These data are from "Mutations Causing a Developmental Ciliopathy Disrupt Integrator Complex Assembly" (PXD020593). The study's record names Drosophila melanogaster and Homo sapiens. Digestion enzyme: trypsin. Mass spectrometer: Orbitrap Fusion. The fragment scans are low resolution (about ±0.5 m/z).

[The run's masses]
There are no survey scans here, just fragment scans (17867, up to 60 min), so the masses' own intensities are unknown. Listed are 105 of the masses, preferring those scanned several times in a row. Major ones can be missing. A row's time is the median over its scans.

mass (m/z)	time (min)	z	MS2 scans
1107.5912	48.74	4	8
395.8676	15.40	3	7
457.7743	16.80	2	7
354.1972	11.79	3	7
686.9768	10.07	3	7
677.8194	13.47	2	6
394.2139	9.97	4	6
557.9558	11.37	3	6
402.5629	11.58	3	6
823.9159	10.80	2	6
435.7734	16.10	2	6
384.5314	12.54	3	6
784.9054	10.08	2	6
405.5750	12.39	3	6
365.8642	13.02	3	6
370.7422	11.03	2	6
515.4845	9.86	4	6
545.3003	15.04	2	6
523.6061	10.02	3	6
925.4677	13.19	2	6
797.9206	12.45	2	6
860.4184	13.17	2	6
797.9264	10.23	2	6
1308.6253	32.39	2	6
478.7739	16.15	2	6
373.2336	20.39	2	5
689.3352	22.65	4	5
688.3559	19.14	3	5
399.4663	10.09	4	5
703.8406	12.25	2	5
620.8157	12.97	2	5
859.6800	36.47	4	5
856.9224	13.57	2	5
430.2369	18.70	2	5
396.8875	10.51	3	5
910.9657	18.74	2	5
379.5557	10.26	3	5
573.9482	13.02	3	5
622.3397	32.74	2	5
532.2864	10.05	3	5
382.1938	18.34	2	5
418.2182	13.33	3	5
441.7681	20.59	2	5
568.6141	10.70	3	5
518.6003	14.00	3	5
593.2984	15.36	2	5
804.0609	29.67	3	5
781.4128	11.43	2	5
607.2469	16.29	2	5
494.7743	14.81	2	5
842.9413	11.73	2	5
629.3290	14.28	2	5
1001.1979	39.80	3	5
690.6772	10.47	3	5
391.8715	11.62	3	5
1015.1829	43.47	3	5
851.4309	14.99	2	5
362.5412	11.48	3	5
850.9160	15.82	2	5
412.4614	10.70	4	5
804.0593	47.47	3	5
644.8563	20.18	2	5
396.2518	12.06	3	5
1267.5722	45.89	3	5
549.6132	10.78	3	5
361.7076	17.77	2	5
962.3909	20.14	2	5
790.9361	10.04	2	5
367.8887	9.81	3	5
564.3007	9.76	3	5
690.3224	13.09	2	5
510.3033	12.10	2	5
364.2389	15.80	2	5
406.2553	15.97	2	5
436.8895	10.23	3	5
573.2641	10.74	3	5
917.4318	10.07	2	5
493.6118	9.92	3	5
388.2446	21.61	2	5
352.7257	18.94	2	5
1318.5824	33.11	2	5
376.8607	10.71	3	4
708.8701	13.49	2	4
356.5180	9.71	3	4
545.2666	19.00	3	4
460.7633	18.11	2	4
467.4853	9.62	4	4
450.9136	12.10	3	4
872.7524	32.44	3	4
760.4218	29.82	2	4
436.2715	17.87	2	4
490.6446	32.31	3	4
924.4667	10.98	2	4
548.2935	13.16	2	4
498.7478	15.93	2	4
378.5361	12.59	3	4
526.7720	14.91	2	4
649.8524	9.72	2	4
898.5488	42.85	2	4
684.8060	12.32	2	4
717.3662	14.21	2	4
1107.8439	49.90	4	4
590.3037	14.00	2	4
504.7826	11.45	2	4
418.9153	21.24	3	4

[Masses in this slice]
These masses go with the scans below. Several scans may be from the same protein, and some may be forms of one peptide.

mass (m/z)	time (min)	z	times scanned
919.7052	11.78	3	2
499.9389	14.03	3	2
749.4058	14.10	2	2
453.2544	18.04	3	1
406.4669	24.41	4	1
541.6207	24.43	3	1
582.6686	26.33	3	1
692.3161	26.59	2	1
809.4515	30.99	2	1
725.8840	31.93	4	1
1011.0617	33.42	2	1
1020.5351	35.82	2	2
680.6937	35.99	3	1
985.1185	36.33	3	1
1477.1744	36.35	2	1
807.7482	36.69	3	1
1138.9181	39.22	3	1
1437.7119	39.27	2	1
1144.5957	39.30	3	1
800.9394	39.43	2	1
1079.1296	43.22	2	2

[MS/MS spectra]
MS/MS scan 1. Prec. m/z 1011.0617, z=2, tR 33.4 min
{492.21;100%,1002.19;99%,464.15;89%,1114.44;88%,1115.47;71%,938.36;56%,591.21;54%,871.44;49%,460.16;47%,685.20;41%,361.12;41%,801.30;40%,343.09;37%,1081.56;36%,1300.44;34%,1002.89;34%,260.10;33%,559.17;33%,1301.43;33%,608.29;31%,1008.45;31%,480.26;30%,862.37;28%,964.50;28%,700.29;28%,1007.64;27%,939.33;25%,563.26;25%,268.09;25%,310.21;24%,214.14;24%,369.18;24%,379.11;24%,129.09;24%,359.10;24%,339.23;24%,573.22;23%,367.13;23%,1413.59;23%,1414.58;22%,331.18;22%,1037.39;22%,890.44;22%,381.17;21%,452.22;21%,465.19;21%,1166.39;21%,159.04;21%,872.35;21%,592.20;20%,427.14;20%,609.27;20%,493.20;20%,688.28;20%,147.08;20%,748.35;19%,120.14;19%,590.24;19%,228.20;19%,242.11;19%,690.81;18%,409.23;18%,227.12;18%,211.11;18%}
Best match: QLGPLVLGEPTLDDELALK
Confidence in the match: high
From: ATP-dependent DNA helicase II subunit 2 (ku80, L0CPT4)
Identified fragments:
492.21  b5-NH3
1002.19  precursor-H2O++
1114.44  y10
1115.47  y10 isotope
591.21  b6-NH3
1300.44  y12
1002.89  precursor-NH3++
260.10  y2
1301.43  y12 isotope
608.29  b6
214.14  a2
379.11  b4-NH3
129.09  y1-H2O
573.22  y5
1413.59  y13
1414.58  y13 isotope
331.18  y3
890.44  b9-NH3 or y17++
592.20  b6-NH3 isotope
427.14  y4-NH3
493.20  b5-NH3 isotope
688.28  y6
147.08  y1
590.24  b6-H2O
242.11  b2 or y2-H2O

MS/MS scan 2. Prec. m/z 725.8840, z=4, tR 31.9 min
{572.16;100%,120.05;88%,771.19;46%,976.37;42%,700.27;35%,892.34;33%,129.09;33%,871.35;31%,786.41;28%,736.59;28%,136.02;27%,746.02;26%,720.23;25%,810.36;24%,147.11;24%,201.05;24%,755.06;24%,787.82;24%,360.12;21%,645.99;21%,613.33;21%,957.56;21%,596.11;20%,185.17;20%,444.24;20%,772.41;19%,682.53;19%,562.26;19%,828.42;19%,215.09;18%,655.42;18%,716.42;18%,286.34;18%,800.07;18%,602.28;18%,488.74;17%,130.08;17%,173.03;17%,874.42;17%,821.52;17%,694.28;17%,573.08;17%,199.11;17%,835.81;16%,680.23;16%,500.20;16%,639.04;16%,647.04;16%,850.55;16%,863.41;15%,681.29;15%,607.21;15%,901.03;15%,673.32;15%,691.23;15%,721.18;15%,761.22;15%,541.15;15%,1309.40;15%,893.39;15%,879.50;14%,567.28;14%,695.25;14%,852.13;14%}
Best match: IGSVQEFNELFQQALDSHAEGIVLKK
Confidence in the match: medium
From: DNA ligase 4 (DNAlig4, Q8MS06), if the peptide is right
Identified fragments:
120.05  F immonium
892.34  y16++
129.09  y1-H2O
786.41  y7
147.11  y1
755.06  y14++
655.42  y12++
691.23  y13++
761.22  b13++ or b7

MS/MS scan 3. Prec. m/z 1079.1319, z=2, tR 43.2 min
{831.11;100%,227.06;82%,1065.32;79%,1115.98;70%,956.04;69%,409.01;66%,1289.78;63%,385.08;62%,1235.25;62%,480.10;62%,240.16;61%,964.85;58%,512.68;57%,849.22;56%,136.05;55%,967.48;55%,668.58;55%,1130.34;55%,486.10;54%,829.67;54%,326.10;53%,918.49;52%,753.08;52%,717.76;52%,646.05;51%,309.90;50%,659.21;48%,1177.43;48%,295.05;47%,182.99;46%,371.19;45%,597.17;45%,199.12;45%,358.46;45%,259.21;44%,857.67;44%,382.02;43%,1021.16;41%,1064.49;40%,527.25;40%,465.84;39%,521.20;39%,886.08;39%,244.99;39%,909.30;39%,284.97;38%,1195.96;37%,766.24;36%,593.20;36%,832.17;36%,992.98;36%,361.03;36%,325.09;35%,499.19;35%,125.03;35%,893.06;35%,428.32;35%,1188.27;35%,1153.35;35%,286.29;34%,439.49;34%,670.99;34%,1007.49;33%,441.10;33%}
Best match: LLLGSLDGVDVLLQQLAVYK
Confidence in the match: high
From: LD41978p (Dmel\CG11964, Q9VHJ7)
Identified fragments:
227.06  b2
409.01  y3
1289.78  y11
480.10  y4
849.22  y7
136.05  Y immonium
309.90  y2
597.17  b6
199.12  a2
909.30  y17++
593.20  y5

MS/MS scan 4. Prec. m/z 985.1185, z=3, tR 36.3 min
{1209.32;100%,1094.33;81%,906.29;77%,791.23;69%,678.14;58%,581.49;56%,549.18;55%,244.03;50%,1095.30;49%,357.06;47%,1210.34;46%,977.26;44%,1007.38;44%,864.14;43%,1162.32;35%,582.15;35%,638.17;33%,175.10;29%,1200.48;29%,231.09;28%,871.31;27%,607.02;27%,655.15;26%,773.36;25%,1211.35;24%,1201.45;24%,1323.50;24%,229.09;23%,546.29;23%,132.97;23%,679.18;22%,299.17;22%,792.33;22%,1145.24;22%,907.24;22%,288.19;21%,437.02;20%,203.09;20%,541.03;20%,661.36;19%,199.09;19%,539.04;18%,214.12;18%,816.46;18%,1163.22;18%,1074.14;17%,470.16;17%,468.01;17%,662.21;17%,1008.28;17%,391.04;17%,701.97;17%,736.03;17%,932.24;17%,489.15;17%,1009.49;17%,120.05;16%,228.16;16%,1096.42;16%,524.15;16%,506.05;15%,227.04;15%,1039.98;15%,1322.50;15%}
Best match: TEC[+57.0215]SEEQLNAIDQLIDSTDLEC[+57.0215]TLR
Confidence in the match: high
From: ATP-dependent DNA helicase II subunit 2 (ku80, L0CPT4)
Identified fragments:
1209.32  y10
1094.33  y9
906.29  y7
791.23  y6
678.14  y5
549.18  y4
1095.30  y9 isotope
1210.34  y10 isotope
977.26  b8
1007.38  y8
864.14  b7
1162.32  b10
638.17  b11++
175.10  y1
231.09  b2
607.02  b5
773.36  y13-H2O++ or y6-H2O
679.18  y5 isotope
792.33  y6 isotope
1145.24  b10-NH3
907.24  y7 isotope
288.19  y2
816.46  b14++
1163.22  b10 isotope
1008.28  y8 isotope
391.04  b3
736.03  b6
932.24  y16++
1322.50  y11

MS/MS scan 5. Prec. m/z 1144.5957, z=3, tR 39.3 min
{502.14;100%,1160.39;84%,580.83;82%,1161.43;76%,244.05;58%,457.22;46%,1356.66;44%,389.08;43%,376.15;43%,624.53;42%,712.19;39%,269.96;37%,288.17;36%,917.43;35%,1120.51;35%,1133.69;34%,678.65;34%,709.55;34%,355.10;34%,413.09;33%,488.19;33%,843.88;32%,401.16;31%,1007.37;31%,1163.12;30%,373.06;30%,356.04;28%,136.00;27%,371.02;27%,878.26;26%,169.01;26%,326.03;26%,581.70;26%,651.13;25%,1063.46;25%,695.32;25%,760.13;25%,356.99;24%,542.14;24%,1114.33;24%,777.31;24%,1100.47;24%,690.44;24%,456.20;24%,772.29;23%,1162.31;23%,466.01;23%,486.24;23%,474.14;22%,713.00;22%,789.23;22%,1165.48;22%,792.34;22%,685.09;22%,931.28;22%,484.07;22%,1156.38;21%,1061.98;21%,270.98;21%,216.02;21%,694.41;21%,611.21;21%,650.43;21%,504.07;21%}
Best match: GTEITPLPENLITGYM[+15.9949]LGGTPVPYDEAVLEPK with an M+1 precursor
Confidence in the match: fairly high
From: a variant or close relative of ATP-dependent DNA helicase II subunit 2 (ku80, L0CPT4)
Identified fragments:
502.14  b5
1160.39  y10
580.83  y10++
1161.43  y10 isotope
244.05  y2
1356.66  y12
712.19  b7
269.96  b3-H2O
288.17  b3
1133.69  y21++
401.16  b4
373.06  y3
136.00  Y immonium
1063.46  y9
690.44  b13++
486.24  y4
474.14  a5
713.00  b7 isotope
1165.48  b11
484.07  b5-H2O
694.41  b7-H2O

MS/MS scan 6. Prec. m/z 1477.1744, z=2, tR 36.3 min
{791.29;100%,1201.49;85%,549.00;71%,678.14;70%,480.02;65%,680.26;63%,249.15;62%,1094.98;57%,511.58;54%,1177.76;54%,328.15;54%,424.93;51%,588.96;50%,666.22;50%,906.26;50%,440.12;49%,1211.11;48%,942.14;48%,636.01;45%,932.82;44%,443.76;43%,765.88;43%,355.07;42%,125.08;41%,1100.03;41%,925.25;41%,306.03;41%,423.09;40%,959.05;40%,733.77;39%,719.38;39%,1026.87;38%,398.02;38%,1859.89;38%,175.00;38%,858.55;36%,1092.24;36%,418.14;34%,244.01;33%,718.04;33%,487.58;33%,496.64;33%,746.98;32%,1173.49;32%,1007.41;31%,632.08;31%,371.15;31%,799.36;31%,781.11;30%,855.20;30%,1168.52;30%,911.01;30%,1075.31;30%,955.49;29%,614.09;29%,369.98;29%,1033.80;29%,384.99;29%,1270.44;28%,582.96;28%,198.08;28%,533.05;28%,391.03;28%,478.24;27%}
Same neutral mass as scan 4, at another charge and at about the same time. Shared peaks include scan 4's b3, y1, y4, y5, y6, y7 and y8.
Best match: TEC[+57.0215]SEEQLNAIDQLIDSTDLEC[+57.0215]TLR
Confidence in the match: fairly high
From: ATP-dependent DNA helicase II subunit 2 (ku80, L0CPT4)
Identified fragments:
791.29  y6
549.00  y4
678.14  y5
588.96  b5-H2O
906.26  y7
175.00  y1
718.04  b6-H2O
1007.41  y8
391.03  b3

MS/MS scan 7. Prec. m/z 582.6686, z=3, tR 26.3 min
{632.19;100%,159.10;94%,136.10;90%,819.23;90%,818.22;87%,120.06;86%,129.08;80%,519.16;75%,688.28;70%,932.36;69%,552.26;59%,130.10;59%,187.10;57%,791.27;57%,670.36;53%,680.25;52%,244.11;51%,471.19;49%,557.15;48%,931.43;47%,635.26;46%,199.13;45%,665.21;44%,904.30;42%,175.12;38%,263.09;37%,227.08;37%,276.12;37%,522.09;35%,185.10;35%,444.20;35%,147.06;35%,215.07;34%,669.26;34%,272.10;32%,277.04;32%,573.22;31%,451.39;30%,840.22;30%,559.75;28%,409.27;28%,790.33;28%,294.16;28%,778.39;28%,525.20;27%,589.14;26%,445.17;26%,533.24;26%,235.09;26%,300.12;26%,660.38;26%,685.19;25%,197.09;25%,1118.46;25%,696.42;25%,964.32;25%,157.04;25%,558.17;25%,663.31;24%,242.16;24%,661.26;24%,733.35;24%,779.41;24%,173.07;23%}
Best match: KQNIGQLGELITLYR
Confidence in the match: high
From: ATP-dependent DNA helicase II subunit 2 (ku80, L0CPT4)
Identified fragments:
632.19  y11++
136.10  Y immonium
129.08  b2++
688.28  y12++
552.26  y4
665.21  y5
175.12  y1
669.26  b6
451.39  y3
778.39  y6
964.32  y8
157.04  y1-H2O

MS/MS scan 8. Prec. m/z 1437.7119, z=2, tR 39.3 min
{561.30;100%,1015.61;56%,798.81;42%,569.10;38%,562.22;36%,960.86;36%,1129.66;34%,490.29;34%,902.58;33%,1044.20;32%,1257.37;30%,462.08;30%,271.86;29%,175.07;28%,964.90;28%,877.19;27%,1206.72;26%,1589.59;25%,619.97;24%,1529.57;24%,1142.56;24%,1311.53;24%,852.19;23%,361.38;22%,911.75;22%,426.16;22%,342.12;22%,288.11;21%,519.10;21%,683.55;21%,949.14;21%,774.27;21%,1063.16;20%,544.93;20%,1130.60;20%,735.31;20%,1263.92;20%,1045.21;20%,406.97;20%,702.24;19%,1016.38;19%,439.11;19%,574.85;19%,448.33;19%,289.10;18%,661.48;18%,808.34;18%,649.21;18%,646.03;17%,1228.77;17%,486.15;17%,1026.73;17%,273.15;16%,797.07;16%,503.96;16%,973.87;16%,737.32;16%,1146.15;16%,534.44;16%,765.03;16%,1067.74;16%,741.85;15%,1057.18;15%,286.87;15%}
Best match: TAC[+57.0215]EDGEWLNGLQAALELQNVATTLR with an M+1 precursor
Confidence in the match: fairly high
From: ATP-dependent DNA helicase II subunit 2 (ku80, L0CPT4)
Identified fragments:
561.30  y5
1015.61  y9
562.22  y5 isotope
490.29  y4
902.58  y8
1044.20  b9-H2O
1257.37  y11
462.08  b4
175.07  y1
1206.72  y22++
288.11  y2
949.14  b8
774.27  y7
735.31  a7
1045.21  b9-H2O isotope

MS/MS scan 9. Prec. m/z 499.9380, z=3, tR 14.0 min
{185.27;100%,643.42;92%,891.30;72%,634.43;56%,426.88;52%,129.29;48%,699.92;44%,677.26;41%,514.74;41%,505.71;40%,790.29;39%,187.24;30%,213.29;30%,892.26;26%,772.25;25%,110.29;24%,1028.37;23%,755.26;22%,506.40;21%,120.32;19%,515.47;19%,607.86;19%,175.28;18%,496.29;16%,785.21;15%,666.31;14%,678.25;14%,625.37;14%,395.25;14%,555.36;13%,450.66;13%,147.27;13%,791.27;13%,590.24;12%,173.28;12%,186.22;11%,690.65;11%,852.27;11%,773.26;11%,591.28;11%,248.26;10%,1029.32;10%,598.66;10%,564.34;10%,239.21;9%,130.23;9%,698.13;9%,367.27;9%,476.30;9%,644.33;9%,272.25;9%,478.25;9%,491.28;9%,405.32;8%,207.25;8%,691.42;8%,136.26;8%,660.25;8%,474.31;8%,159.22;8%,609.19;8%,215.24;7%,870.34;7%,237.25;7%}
Best match: VLASVHTISNATER
Confidence in the match: high
From: ATP-dependent DNA helicase II subunit 2 (ku80, L0CPT4)
Identified fragments:
185.27  a2
643.42  y12++
891.30  y8
699.92  y13++
677.26  y6
514.74  y9++
790.29  y7
213.29  b2
892.26  y8 isotope
1028.37  y9
607.86  y11++
175.28  y1
678.25  y6 isotope
791.27  y7 isotope
590.24  y5
1029.32  y9 isotope
564.34  y10++
476.30  y4
405.32  y3
660.25  y6-NH3

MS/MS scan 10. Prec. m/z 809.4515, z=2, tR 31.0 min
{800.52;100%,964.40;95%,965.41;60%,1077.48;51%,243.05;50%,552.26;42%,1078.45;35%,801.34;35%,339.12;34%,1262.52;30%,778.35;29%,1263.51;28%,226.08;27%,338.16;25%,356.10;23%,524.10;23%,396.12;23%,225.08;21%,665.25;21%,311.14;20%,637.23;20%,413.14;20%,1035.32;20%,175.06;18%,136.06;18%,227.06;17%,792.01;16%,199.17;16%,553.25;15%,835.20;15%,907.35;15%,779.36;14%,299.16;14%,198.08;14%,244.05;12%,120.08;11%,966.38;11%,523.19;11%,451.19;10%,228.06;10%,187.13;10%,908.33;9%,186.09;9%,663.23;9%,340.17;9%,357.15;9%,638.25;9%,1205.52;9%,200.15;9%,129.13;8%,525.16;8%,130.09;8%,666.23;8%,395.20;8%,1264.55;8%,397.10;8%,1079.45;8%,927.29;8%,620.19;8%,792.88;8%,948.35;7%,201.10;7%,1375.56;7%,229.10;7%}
Against scan 7, this peptide measures about 128.10 Da lighter. Recurring here: scan 7's y1, y3, y4, y5, y6 and y8.
Best match: QNIGQLGELITLYR
Confidence in the match: high
From: ATP-dependent DNA helicase II subunit 2 (ku80, L0CPT4)
Identified fragments:
800.52  precursor-H2O++
964.40  y8
965.41  y8 isotope
1077.48  y9
243.05  b2
552.26  y4
1078.45  y9 isotope
339.12  b3-NH3
1262.52  y11
778.35  y6
1263.51  y11 isotope
226.08  b2-NH3
338.16  y2 or b3-H2O
356.10  b3
524.10  b5-NH3
396.12  b4-NH3
225.08  b2-H2O
665.25  y5
637.23  b6-NH3
413.14  b4
175.06  y1
136.06  Y immonium
553.25  y4 isotope
907.35  y7
779.36  y6 isotope
523.19  b5-H2O
451.19  y3
908.33  y7 isotope
638.25  b6-NH3 isotope
1205.52  y10
525.16  b5-NH3 isotope
666.23  y5 isotope
395.20  b4-H2O
397.10  b4-NH3 isotope
1375.56  y12

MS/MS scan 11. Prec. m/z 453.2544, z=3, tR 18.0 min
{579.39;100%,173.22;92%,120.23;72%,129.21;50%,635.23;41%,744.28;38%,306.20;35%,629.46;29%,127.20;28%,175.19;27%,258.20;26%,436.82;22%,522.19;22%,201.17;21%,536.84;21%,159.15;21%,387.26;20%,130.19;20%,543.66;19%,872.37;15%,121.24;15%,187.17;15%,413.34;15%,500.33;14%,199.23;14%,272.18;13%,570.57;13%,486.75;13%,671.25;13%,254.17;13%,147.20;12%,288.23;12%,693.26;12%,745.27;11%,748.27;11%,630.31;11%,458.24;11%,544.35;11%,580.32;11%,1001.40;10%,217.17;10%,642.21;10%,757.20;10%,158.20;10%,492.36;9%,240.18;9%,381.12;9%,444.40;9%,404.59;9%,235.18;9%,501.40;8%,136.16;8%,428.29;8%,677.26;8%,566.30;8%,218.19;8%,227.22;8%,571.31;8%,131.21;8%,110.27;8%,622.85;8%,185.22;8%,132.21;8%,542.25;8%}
Best match: VWAEKDEIVIR
Confidence in the match: high
From: ATP-dependent DNA helicase II subunit 2 (ku80, L0CPT4)
Identified fragments:
744.28  y6
306.20  y5-H2O++
629.46  y5
175.19  y1
258.20  a2
436.82  y7++
536.84  y9++
159.15  W immonium
387.26  y3
872.37  y7
500.33  y4
288.23  y2
745.27  y6 isotope
630.31  y5 isotope
458.24  a4
1001.40  y8

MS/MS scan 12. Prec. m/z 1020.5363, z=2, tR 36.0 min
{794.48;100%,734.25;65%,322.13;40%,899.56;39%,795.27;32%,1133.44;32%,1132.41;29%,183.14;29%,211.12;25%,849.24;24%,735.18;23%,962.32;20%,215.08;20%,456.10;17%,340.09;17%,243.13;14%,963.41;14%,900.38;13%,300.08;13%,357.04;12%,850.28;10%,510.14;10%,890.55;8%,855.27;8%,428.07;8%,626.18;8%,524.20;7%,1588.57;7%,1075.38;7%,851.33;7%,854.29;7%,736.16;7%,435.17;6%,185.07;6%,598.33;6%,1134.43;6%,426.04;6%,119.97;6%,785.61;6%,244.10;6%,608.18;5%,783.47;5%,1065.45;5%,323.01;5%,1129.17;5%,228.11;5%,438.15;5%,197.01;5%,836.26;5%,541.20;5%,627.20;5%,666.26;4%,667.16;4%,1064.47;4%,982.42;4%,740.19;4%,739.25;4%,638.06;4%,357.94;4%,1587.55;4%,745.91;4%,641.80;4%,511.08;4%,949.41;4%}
Best match: EIPLPSDGVGLIDPISDFR
Confidence in the match: high
From: ATP-dependent DNA helicase II subunit 2 (ku80, L0CPT4)
Identified fragments:
794.48  y15++
734.25  y6
322.13  y2
899.56  y17++
1132.41  y10
849.24  y7
735.18  y6 isotope
962.32  y8
215.08  a2
340.09  b3
243.13  b2
963.41  y8 isotope
850.28  y7 isotope
890.55  y17-H2O++ or b9-H2O
524.20  y4
1075.38  y9
435.17  b4-H2O
119.97  F immonium
1587.55  y15
745.91  y14++

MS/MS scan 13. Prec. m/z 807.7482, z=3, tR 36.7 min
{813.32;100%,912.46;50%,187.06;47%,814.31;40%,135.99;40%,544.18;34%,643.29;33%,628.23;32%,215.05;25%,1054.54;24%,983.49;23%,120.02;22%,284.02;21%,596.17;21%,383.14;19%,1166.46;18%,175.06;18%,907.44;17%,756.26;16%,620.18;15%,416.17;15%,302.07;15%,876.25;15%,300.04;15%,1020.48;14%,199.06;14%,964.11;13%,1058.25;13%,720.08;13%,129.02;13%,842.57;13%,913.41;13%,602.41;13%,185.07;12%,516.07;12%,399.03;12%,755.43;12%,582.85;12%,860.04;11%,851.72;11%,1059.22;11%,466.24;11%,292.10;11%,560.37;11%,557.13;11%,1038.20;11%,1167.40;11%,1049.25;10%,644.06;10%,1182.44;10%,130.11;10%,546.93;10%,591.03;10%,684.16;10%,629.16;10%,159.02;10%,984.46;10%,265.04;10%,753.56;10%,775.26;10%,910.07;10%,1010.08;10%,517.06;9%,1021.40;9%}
Best match: DVSVDGDTSSLYQAAVGLVQLQR
Confidence in the match: high
From: Vacuolar protein sorting-associated protein 33A (car, Q9Y1I2)
Identified fragments:
813.32  y7
912.46  y8
187.06  a2
814.31  y7 isotope
135.99  Y immonium
544.18  y4
643.29  y5
215.05  b2
1054.54  y10
983.49  y9
284.02  b3-H2O
383.14  b4-H2O
175.06  y1
756.26  y6
620.18  b12++
416.17  y3
302.07  b3
876.25  b9
913.41  y8 isotope
516.07  b5
755.43  b15++
684.16  b13++
984.46  y9 isotope

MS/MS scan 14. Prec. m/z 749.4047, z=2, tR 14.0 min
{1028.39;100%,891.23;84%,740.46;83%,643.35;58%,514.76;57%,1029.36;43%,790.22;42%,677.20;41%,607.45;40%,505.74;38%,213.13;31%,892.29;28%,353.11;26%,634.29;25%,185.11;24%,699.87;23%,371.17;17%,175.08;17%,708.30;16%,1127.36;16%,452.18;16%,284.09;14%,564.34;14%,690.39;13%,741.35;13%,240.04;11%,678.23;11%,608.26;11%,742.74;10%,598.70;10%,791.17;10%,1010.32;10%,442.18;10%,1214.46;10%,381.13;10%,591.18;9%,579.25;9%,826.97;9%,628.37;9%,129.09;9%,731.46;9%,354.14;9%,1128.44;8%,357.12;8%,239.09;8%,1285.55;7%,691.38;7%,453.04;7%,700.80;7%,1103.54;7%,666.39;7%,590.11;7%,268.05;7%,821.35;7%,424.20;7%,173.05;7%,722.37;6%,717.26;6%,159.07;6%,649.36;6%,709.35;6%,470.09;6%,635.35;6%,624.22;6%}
Same neutral mass as scan 9, in a different charge state and at about the same time. The peaks in common include scan 9's y6, y7, y8, y9, y9++, y10++, y12++ and y13++.
Best match: VLASVHTISNATER
Confidence in the match: high
From: ATP-dependent DNA helicase II subunit 2 (ku80, L0CPT4)
Identified fragments:
1028.39  y9
891.23  y8
740.46  precursor-H2O++
643.35  y12++
514.76  y9++
1029.36  y9 isotope
790.22  y7
677.20  y6
607.45  b6
505.74  y9-H2O++
213.13  b2
892.29  y8 isotope
353.11  b4-H2O
634.29  y12-H2O++
185.11  a2
699.87  y13++
371.17  b4
175.08  y1
708.30  b7
1127.36  y10
452.18  b5-H2O
284.09  b3
564.34  y10++
690.39  b7-H2O
678.23  y6 isotope
608.26  b6 isotope
791.17  y7 isotope
1010.32  y9-H2O
442.18  a5
1214.46  y11
579.25  a6
354.14  b4-H2O isotope
1128.44  y10 isotope
1285.55  y12
691.38  b7-H2O isotope
590.11  y5
821.35  b8
709.35  b7 isotope
470.09  b5

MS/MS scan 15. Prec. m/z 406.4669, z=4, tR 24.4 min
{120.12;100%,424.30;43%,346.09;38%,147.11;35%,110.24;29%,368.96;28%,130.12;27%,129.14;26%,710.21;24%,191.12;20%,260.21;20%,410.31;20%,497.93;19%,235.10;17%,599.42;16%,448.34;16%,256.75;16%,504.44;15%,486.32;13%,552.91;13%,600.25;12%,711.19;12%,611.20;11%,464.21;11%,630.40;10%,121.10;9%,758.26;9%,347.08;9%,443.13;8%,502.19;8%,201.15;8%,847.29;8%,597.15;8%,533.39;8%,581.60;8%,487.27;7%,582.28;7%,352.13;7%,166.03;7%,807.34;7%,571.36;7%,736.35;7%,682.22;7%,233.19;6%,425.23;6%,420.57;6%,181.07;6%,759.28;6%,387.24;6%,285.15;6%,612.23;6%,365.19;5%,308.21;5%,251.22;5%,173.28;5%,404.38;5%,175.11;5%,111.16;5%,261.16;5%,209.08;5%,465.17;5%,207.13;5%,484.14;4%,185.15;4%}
Best match: EPHPPGLHFFGFIK
Confidence in the match: high
From: ATP-dependent DNA helicase II subunit 2 (ku80, L0CPT4)
Identified fragments:
120.12  F immonium
424.30  b8-H2O++
346.09  b3-H2O
147.11  y1
110.24  H immonium
130.12  y1-NH3
129.14  y1-H2O
260.21  y2
497.93  b9-H2O++
448.34  y7++
611.20  y5
464.21  y4
630.40  y11++
758.26  y6
443.13  b4-H2O
597.15  b6-H2O
533.39  y9++
682.22  b12++
612.23  y5 isotope
308.21  b6++
209.08  b2-H2O
465.17  y4 isotope

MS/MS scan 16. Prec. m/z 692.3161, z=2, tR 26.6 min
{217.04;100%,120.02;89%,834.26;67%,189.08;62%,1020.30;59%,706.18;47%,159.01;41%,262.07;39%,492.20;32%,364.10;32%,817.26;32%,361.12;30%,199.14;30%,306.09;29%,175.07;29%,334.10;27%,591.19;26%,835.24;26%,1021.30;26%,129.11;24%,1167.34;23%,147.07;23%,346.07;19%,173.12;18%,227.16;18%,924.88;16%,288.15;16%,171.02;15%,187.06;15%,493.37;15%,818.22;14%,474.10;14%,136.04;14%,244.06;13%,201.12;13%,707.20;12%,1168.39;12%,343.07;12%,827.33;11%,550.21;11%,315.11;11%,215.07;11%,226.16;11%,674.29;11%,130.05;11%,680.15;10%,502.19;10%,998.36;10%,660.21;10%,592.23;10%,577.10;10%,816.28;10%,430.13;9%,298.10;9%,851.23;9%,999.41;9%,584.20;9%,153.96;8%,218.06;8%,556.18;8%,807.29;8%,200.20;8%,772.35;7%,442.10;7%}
Best match: SEFWQDVMVDK
Confidence in the match: high
From: ATP-dependent DNA helicase II subunit 2 (ku80, L0CPT4)
Identified fragments:
217.04  b2
120.02  F immonium
834.26  y7
189.08  a2
1020.30  y8
706.18  y6
159.01  W immonium
262.07  y2
492.20  y4
364.10  b3
817.26  y7-NH3
361.12  y3
591.19  y5
835.24  y7 isotope
1021.30  y8 isotope
129.11  y1-H2O
1167.34  y9
147.07  y1
346.07  b3-H2O
818.22  y7-NH3 isotope
244.06  y2-H2O
707.20  y6 isotope
1168.39  y9 isotope
550.21  b4
660.21  b5-H2O
592.23  y5 isotope
816.28  y7-H2O
584.20  y9++

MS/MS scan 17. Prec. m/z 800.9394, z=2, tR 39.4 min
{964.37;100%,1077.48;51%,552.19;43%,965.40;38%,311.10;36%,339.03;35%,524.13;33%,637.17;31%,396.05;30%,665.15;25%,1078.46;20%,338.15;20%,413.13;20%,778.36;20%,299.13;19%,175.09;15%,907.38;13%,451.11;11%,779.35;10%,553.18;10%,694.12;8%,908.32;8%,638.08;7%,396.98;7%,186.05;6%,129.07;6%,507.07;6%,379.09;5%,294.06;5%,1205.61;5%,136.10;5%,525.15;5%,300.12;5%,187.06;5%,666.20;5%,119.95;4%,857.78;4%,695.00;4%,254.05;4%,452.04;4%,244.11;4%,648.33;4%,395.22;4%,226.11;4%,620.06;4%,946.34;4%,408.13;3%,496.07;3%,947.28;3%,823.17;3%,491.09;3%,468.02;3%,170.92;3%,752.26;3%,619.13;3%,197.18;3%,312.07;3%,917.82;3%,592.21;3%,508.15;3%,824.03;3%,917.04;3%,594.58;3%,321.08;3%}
Against scan 10, the neutral mass is about 17.02 Da lighter. Shared peaks include scan 10's y3, y4, y5, y6, y7, y8, y9 and y10. Shifted by that mass: that scan's b3 to 339.03, b4 to 396.05.
Best match: [-17.0265]-QNIGQLGELITLYR
Confidence in the match: high
From: ATP-dependent DNA helicase II subunit 2 (ku80, L0CPT4)
Identified fragments:
964.37  y8
1077.48  y9
552.19  y4
965.40  y8 isotope
311.10  a3
339.03  b3
524.13  b5
637.17  b6
396.05  b4
665.15  y5
1078.46  y9 isotope
338.15  y2
778.36  y6
175.09  y1
907.38  y7
451.11  y3
779.35  y6 isotope
553.18  y4 isotope
694.12  b7
908.32  y7 isotope
638.08  b6 isotope
396.98  b4 isotope
507.07  b5-NH3
379.09  b4-NH3
1205.61  y10
525.15  b5 isotope
695.00  b7 isotope
452.04  y3 isotope
648.33  y5-NH3
946.34  y8-H2O
496.07  a5
823.17  b8
619.13  b6-H2O

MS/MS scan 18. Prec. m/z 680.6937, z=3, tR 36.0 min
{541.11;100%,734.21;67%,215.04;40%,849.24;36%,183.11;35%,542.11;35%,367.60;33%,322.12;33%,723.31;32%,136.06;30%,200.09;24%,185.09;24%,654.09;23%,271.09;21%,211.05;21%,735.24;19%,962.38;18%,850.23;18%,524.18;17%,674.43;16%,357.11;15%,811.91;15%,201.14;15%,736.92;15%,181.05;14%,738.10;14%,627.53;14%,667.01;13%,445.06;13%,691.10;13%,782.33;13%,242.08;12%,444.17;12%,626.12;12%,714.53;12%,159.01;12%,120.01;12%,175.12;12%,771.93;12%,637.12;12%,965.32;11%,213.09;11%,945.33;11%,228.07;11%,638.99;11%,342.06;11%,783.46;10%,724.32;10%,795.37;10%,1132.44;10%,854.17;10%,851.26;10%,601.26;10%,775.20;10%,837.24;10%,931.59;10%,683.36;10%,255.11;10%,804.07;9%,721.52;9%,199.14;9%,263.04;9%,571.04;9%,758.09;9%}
Same neutral mass as scan 12, at another charge and at about the same time. Recurring here: scan 12's y2, y4, y6, y7, y8 and y10.
Best match: EIPLPSDGVGLIDPISDFR
Confidence in the match: high
From: ATP-dependent DNA helicase II subunit 2 (ku80, L0CPT4)
Identified fragments:
734.21  y6
215.04  a2
849.24  y7
367.60  y6++
322.12  y2
654.09  b13++
735.24  y6 isotope
962.38  y8
850.23  y7 isotope
524.18  y4
120.01  F immonium
175.12  y1
637.12  y5 or b6
965.32  b10
945.33  y8-NH3
1132.44  y10

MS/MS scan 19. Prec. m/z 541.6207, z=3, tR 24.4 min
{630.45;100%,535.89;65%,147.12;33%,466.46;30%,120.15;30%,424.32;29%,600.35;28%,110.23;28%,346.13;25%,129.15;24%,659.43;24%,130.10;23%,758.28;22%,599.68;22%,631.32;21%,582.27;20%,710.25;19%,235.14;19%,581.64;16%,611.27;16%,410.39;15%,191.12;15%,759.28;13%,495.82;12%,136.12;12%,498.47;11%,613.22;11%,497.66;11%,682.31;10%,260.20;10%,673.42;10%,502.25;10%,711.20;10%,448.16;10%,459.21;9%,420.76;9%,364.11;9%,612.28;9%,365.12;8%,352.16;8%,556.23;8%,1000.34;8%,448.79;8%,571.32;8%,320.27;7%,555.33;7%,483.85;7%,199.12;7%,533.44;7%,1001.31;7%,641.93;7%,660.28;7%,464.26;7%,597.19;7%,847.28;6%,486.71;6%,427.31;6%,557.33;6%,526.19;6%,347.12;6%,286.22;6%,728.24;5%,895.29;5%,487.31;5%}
The same neutral mass as scan 15, at another charge and at about the same time. Shared peaks include that scan's y1, y2, y4, y5, y6, y7++, y9++ and y11++.
Best match: EPHPPGLHFFGFIK
Confidence in the match: high
From: ATP-dependent DNA helicase II subunit 2 (ku80, L0CPT4)
Identified fragments:
630.45  y11++
535.89  precursor-H2O+++
147.12  y1
466.46  y12+++
120.15  F immonium
424.32  b8-H2O++
110.23  H immonium
346.13  b3-H2O
758.28  y6
599.68  b11-H2O++
582.27  y10++
611.27  y5
759.28  y6 isotope
497.66  b9-H2O++
682.31  b12++
260.20  y2
673.42  b12-H2O++
448.16  y7++
420.76  y11+++
364.11  b3
571.32  b10-H2O++
199.12  a2
533.44  y9++
464.26  y4
597.19  b6-H2O
847.28  b8-H2O
728.24  b7
895.29  y7

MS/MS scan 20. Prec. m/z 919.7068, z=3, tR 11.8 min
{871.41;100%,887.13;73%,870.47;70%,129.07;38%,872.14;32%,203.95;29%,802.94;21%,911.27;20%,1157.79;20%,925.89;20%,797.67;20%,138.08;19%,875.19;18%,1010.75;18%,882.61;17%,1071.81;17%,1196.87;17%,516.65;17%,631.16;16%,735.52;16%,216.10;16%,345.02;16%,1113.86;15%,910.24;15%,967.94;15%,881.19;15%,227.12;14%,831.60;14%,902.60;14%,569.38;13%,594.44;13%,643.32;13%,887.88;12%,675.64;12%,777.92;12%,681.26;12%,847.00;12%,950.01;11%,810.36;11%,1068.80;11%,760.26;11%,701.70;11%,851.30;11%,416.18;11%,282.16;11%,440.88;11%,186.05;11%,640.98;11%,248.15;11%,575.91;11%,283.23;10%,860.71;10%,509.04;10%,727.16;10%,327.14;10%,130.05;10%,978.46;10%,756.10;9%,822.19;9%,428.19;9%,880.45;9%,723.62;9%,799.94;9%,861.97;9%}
Best match: unidentified

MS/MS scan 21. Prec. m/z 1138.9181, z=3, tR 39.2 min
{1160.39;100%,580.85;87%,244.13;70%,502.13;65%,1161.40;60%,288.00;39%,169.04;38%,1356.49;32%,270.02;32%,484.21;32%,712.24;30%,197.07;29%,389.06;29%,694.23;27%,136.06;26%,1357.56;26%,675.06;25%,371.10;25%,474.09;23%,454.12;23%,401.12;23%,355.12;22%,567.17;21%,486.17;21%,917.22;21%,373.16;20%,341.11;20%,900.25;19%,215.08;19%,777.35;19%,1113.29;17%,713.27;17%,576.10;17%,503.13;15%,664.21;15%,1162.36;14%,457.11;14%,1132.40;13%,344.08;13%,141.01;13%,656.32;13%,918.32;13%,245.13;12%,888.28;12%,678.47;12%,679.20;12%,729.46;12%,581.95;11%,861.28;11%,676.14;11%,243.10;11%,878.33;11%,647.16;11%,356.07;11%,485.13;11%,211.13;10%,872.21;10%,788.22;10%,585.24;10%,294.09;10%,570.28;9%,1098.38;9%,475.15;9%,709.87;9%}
Best match: GTEITPLPENLITGYMLGGTPVPYDEAVLEPK
Confidence in the match: fairly high
From: a variant or close relative of ATP-dependent DNA helicase II subunit 2 (ku80, L0CPT4)
Identified fragments:
1160.39  y10
580.85  y10++
244.13  y2
502.13  b5
1161.40  y10 isotope
288.00  b3
1356.49  y12
270.02  b3-H2O
484.21  b5-H2O
712.24  b7
694.23  b7-H2O
136.06  Y immonium
1357.56  y12 isotope
401.12  b4
355.12  y3-H2O
486.17  y4
373.16  y3
900.25  y8
713.27  b7 isotope
503.13  b5 isotope
141.01  b2-H2O
656.32  y6
729.46  y13++
485.13  b5-H2O isotope
585.24  y5

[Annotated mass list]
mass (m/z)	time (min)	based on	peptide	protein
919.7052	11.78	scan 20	unknown	-
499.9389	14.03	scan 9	VLASVHTISNATER	ku80
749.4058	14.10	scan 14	VLASVHTISNATER	ku80
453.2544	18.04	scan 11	VWAEKDEIVIR	ku80
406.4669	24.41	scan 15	EPHPPGLHFFGFIK	ku80
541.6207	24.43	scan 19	EPHPPGLHFFGFIK	ku80
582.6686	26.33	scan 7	KQNIGQLGELITLYR	ku80
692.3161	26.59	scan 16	SEFWQDVMVDK	ku80
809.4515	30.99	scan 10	QNIGQLGELITLYR	ku80
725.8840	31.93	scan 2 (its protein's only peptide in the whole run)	IGSVQEFNELFQQALDSHAEGIVLKK (uncertain)	DNAlig4, if the peptide is right (rests on one peptide)
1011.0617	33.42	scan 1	QLGPLVLGEPTLDDELALK	ku80
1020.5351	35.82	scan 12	EIPLPSDGVGLIDPISDFR	ku80
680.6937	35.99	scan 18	EIPLPSDGVGLIDPISDFR	ku80
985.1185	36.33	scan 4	TEC[+57.0215]SEEQLNAIDQLIDSTDLEC[+57.0215]TLR	ku80
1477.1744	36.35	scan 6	TEC[+57.0215]SEEQLNAIDQLIDSTDLEC[+57.0215]TLR	ku80
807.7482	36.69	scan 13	DVSVDGDTSSLYQAAVGLVQLQR	car
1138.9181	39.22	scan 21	GTEITPLPENLITGYMLGGTPVPYDEAVLEPK	a variant or close relative of ku80
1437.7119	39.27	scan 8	TAC[+57.0215]EDGEWLNGLQAALELQNVATTLR with an M+1 precursor	ku80
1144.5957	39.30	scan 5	GTEITPLPENLITGYM[+15.9949]LGGTPVPYDEAVLEPK with an M+1 precursor	a variant or close relative of ku80
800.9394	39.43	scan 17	[-17.0265]-QNIGQLGELITLYR	ku80
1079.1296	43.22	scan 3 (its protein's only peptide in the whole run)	LLLGSLDGVDVLLQQLAVYK	LD41978p (Q9VHJ7) (rests on one peptide)

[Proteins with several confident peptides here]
- Scans 1, 4, 5, 6, 7, 8, 9, 10, 11, 12, 14, 15, 16, 17, 18, 19 and 21: 11 peptides of ATP-dependent DNA helicase II subunit 2 (ku80, L0CPT4) or of its close relatives.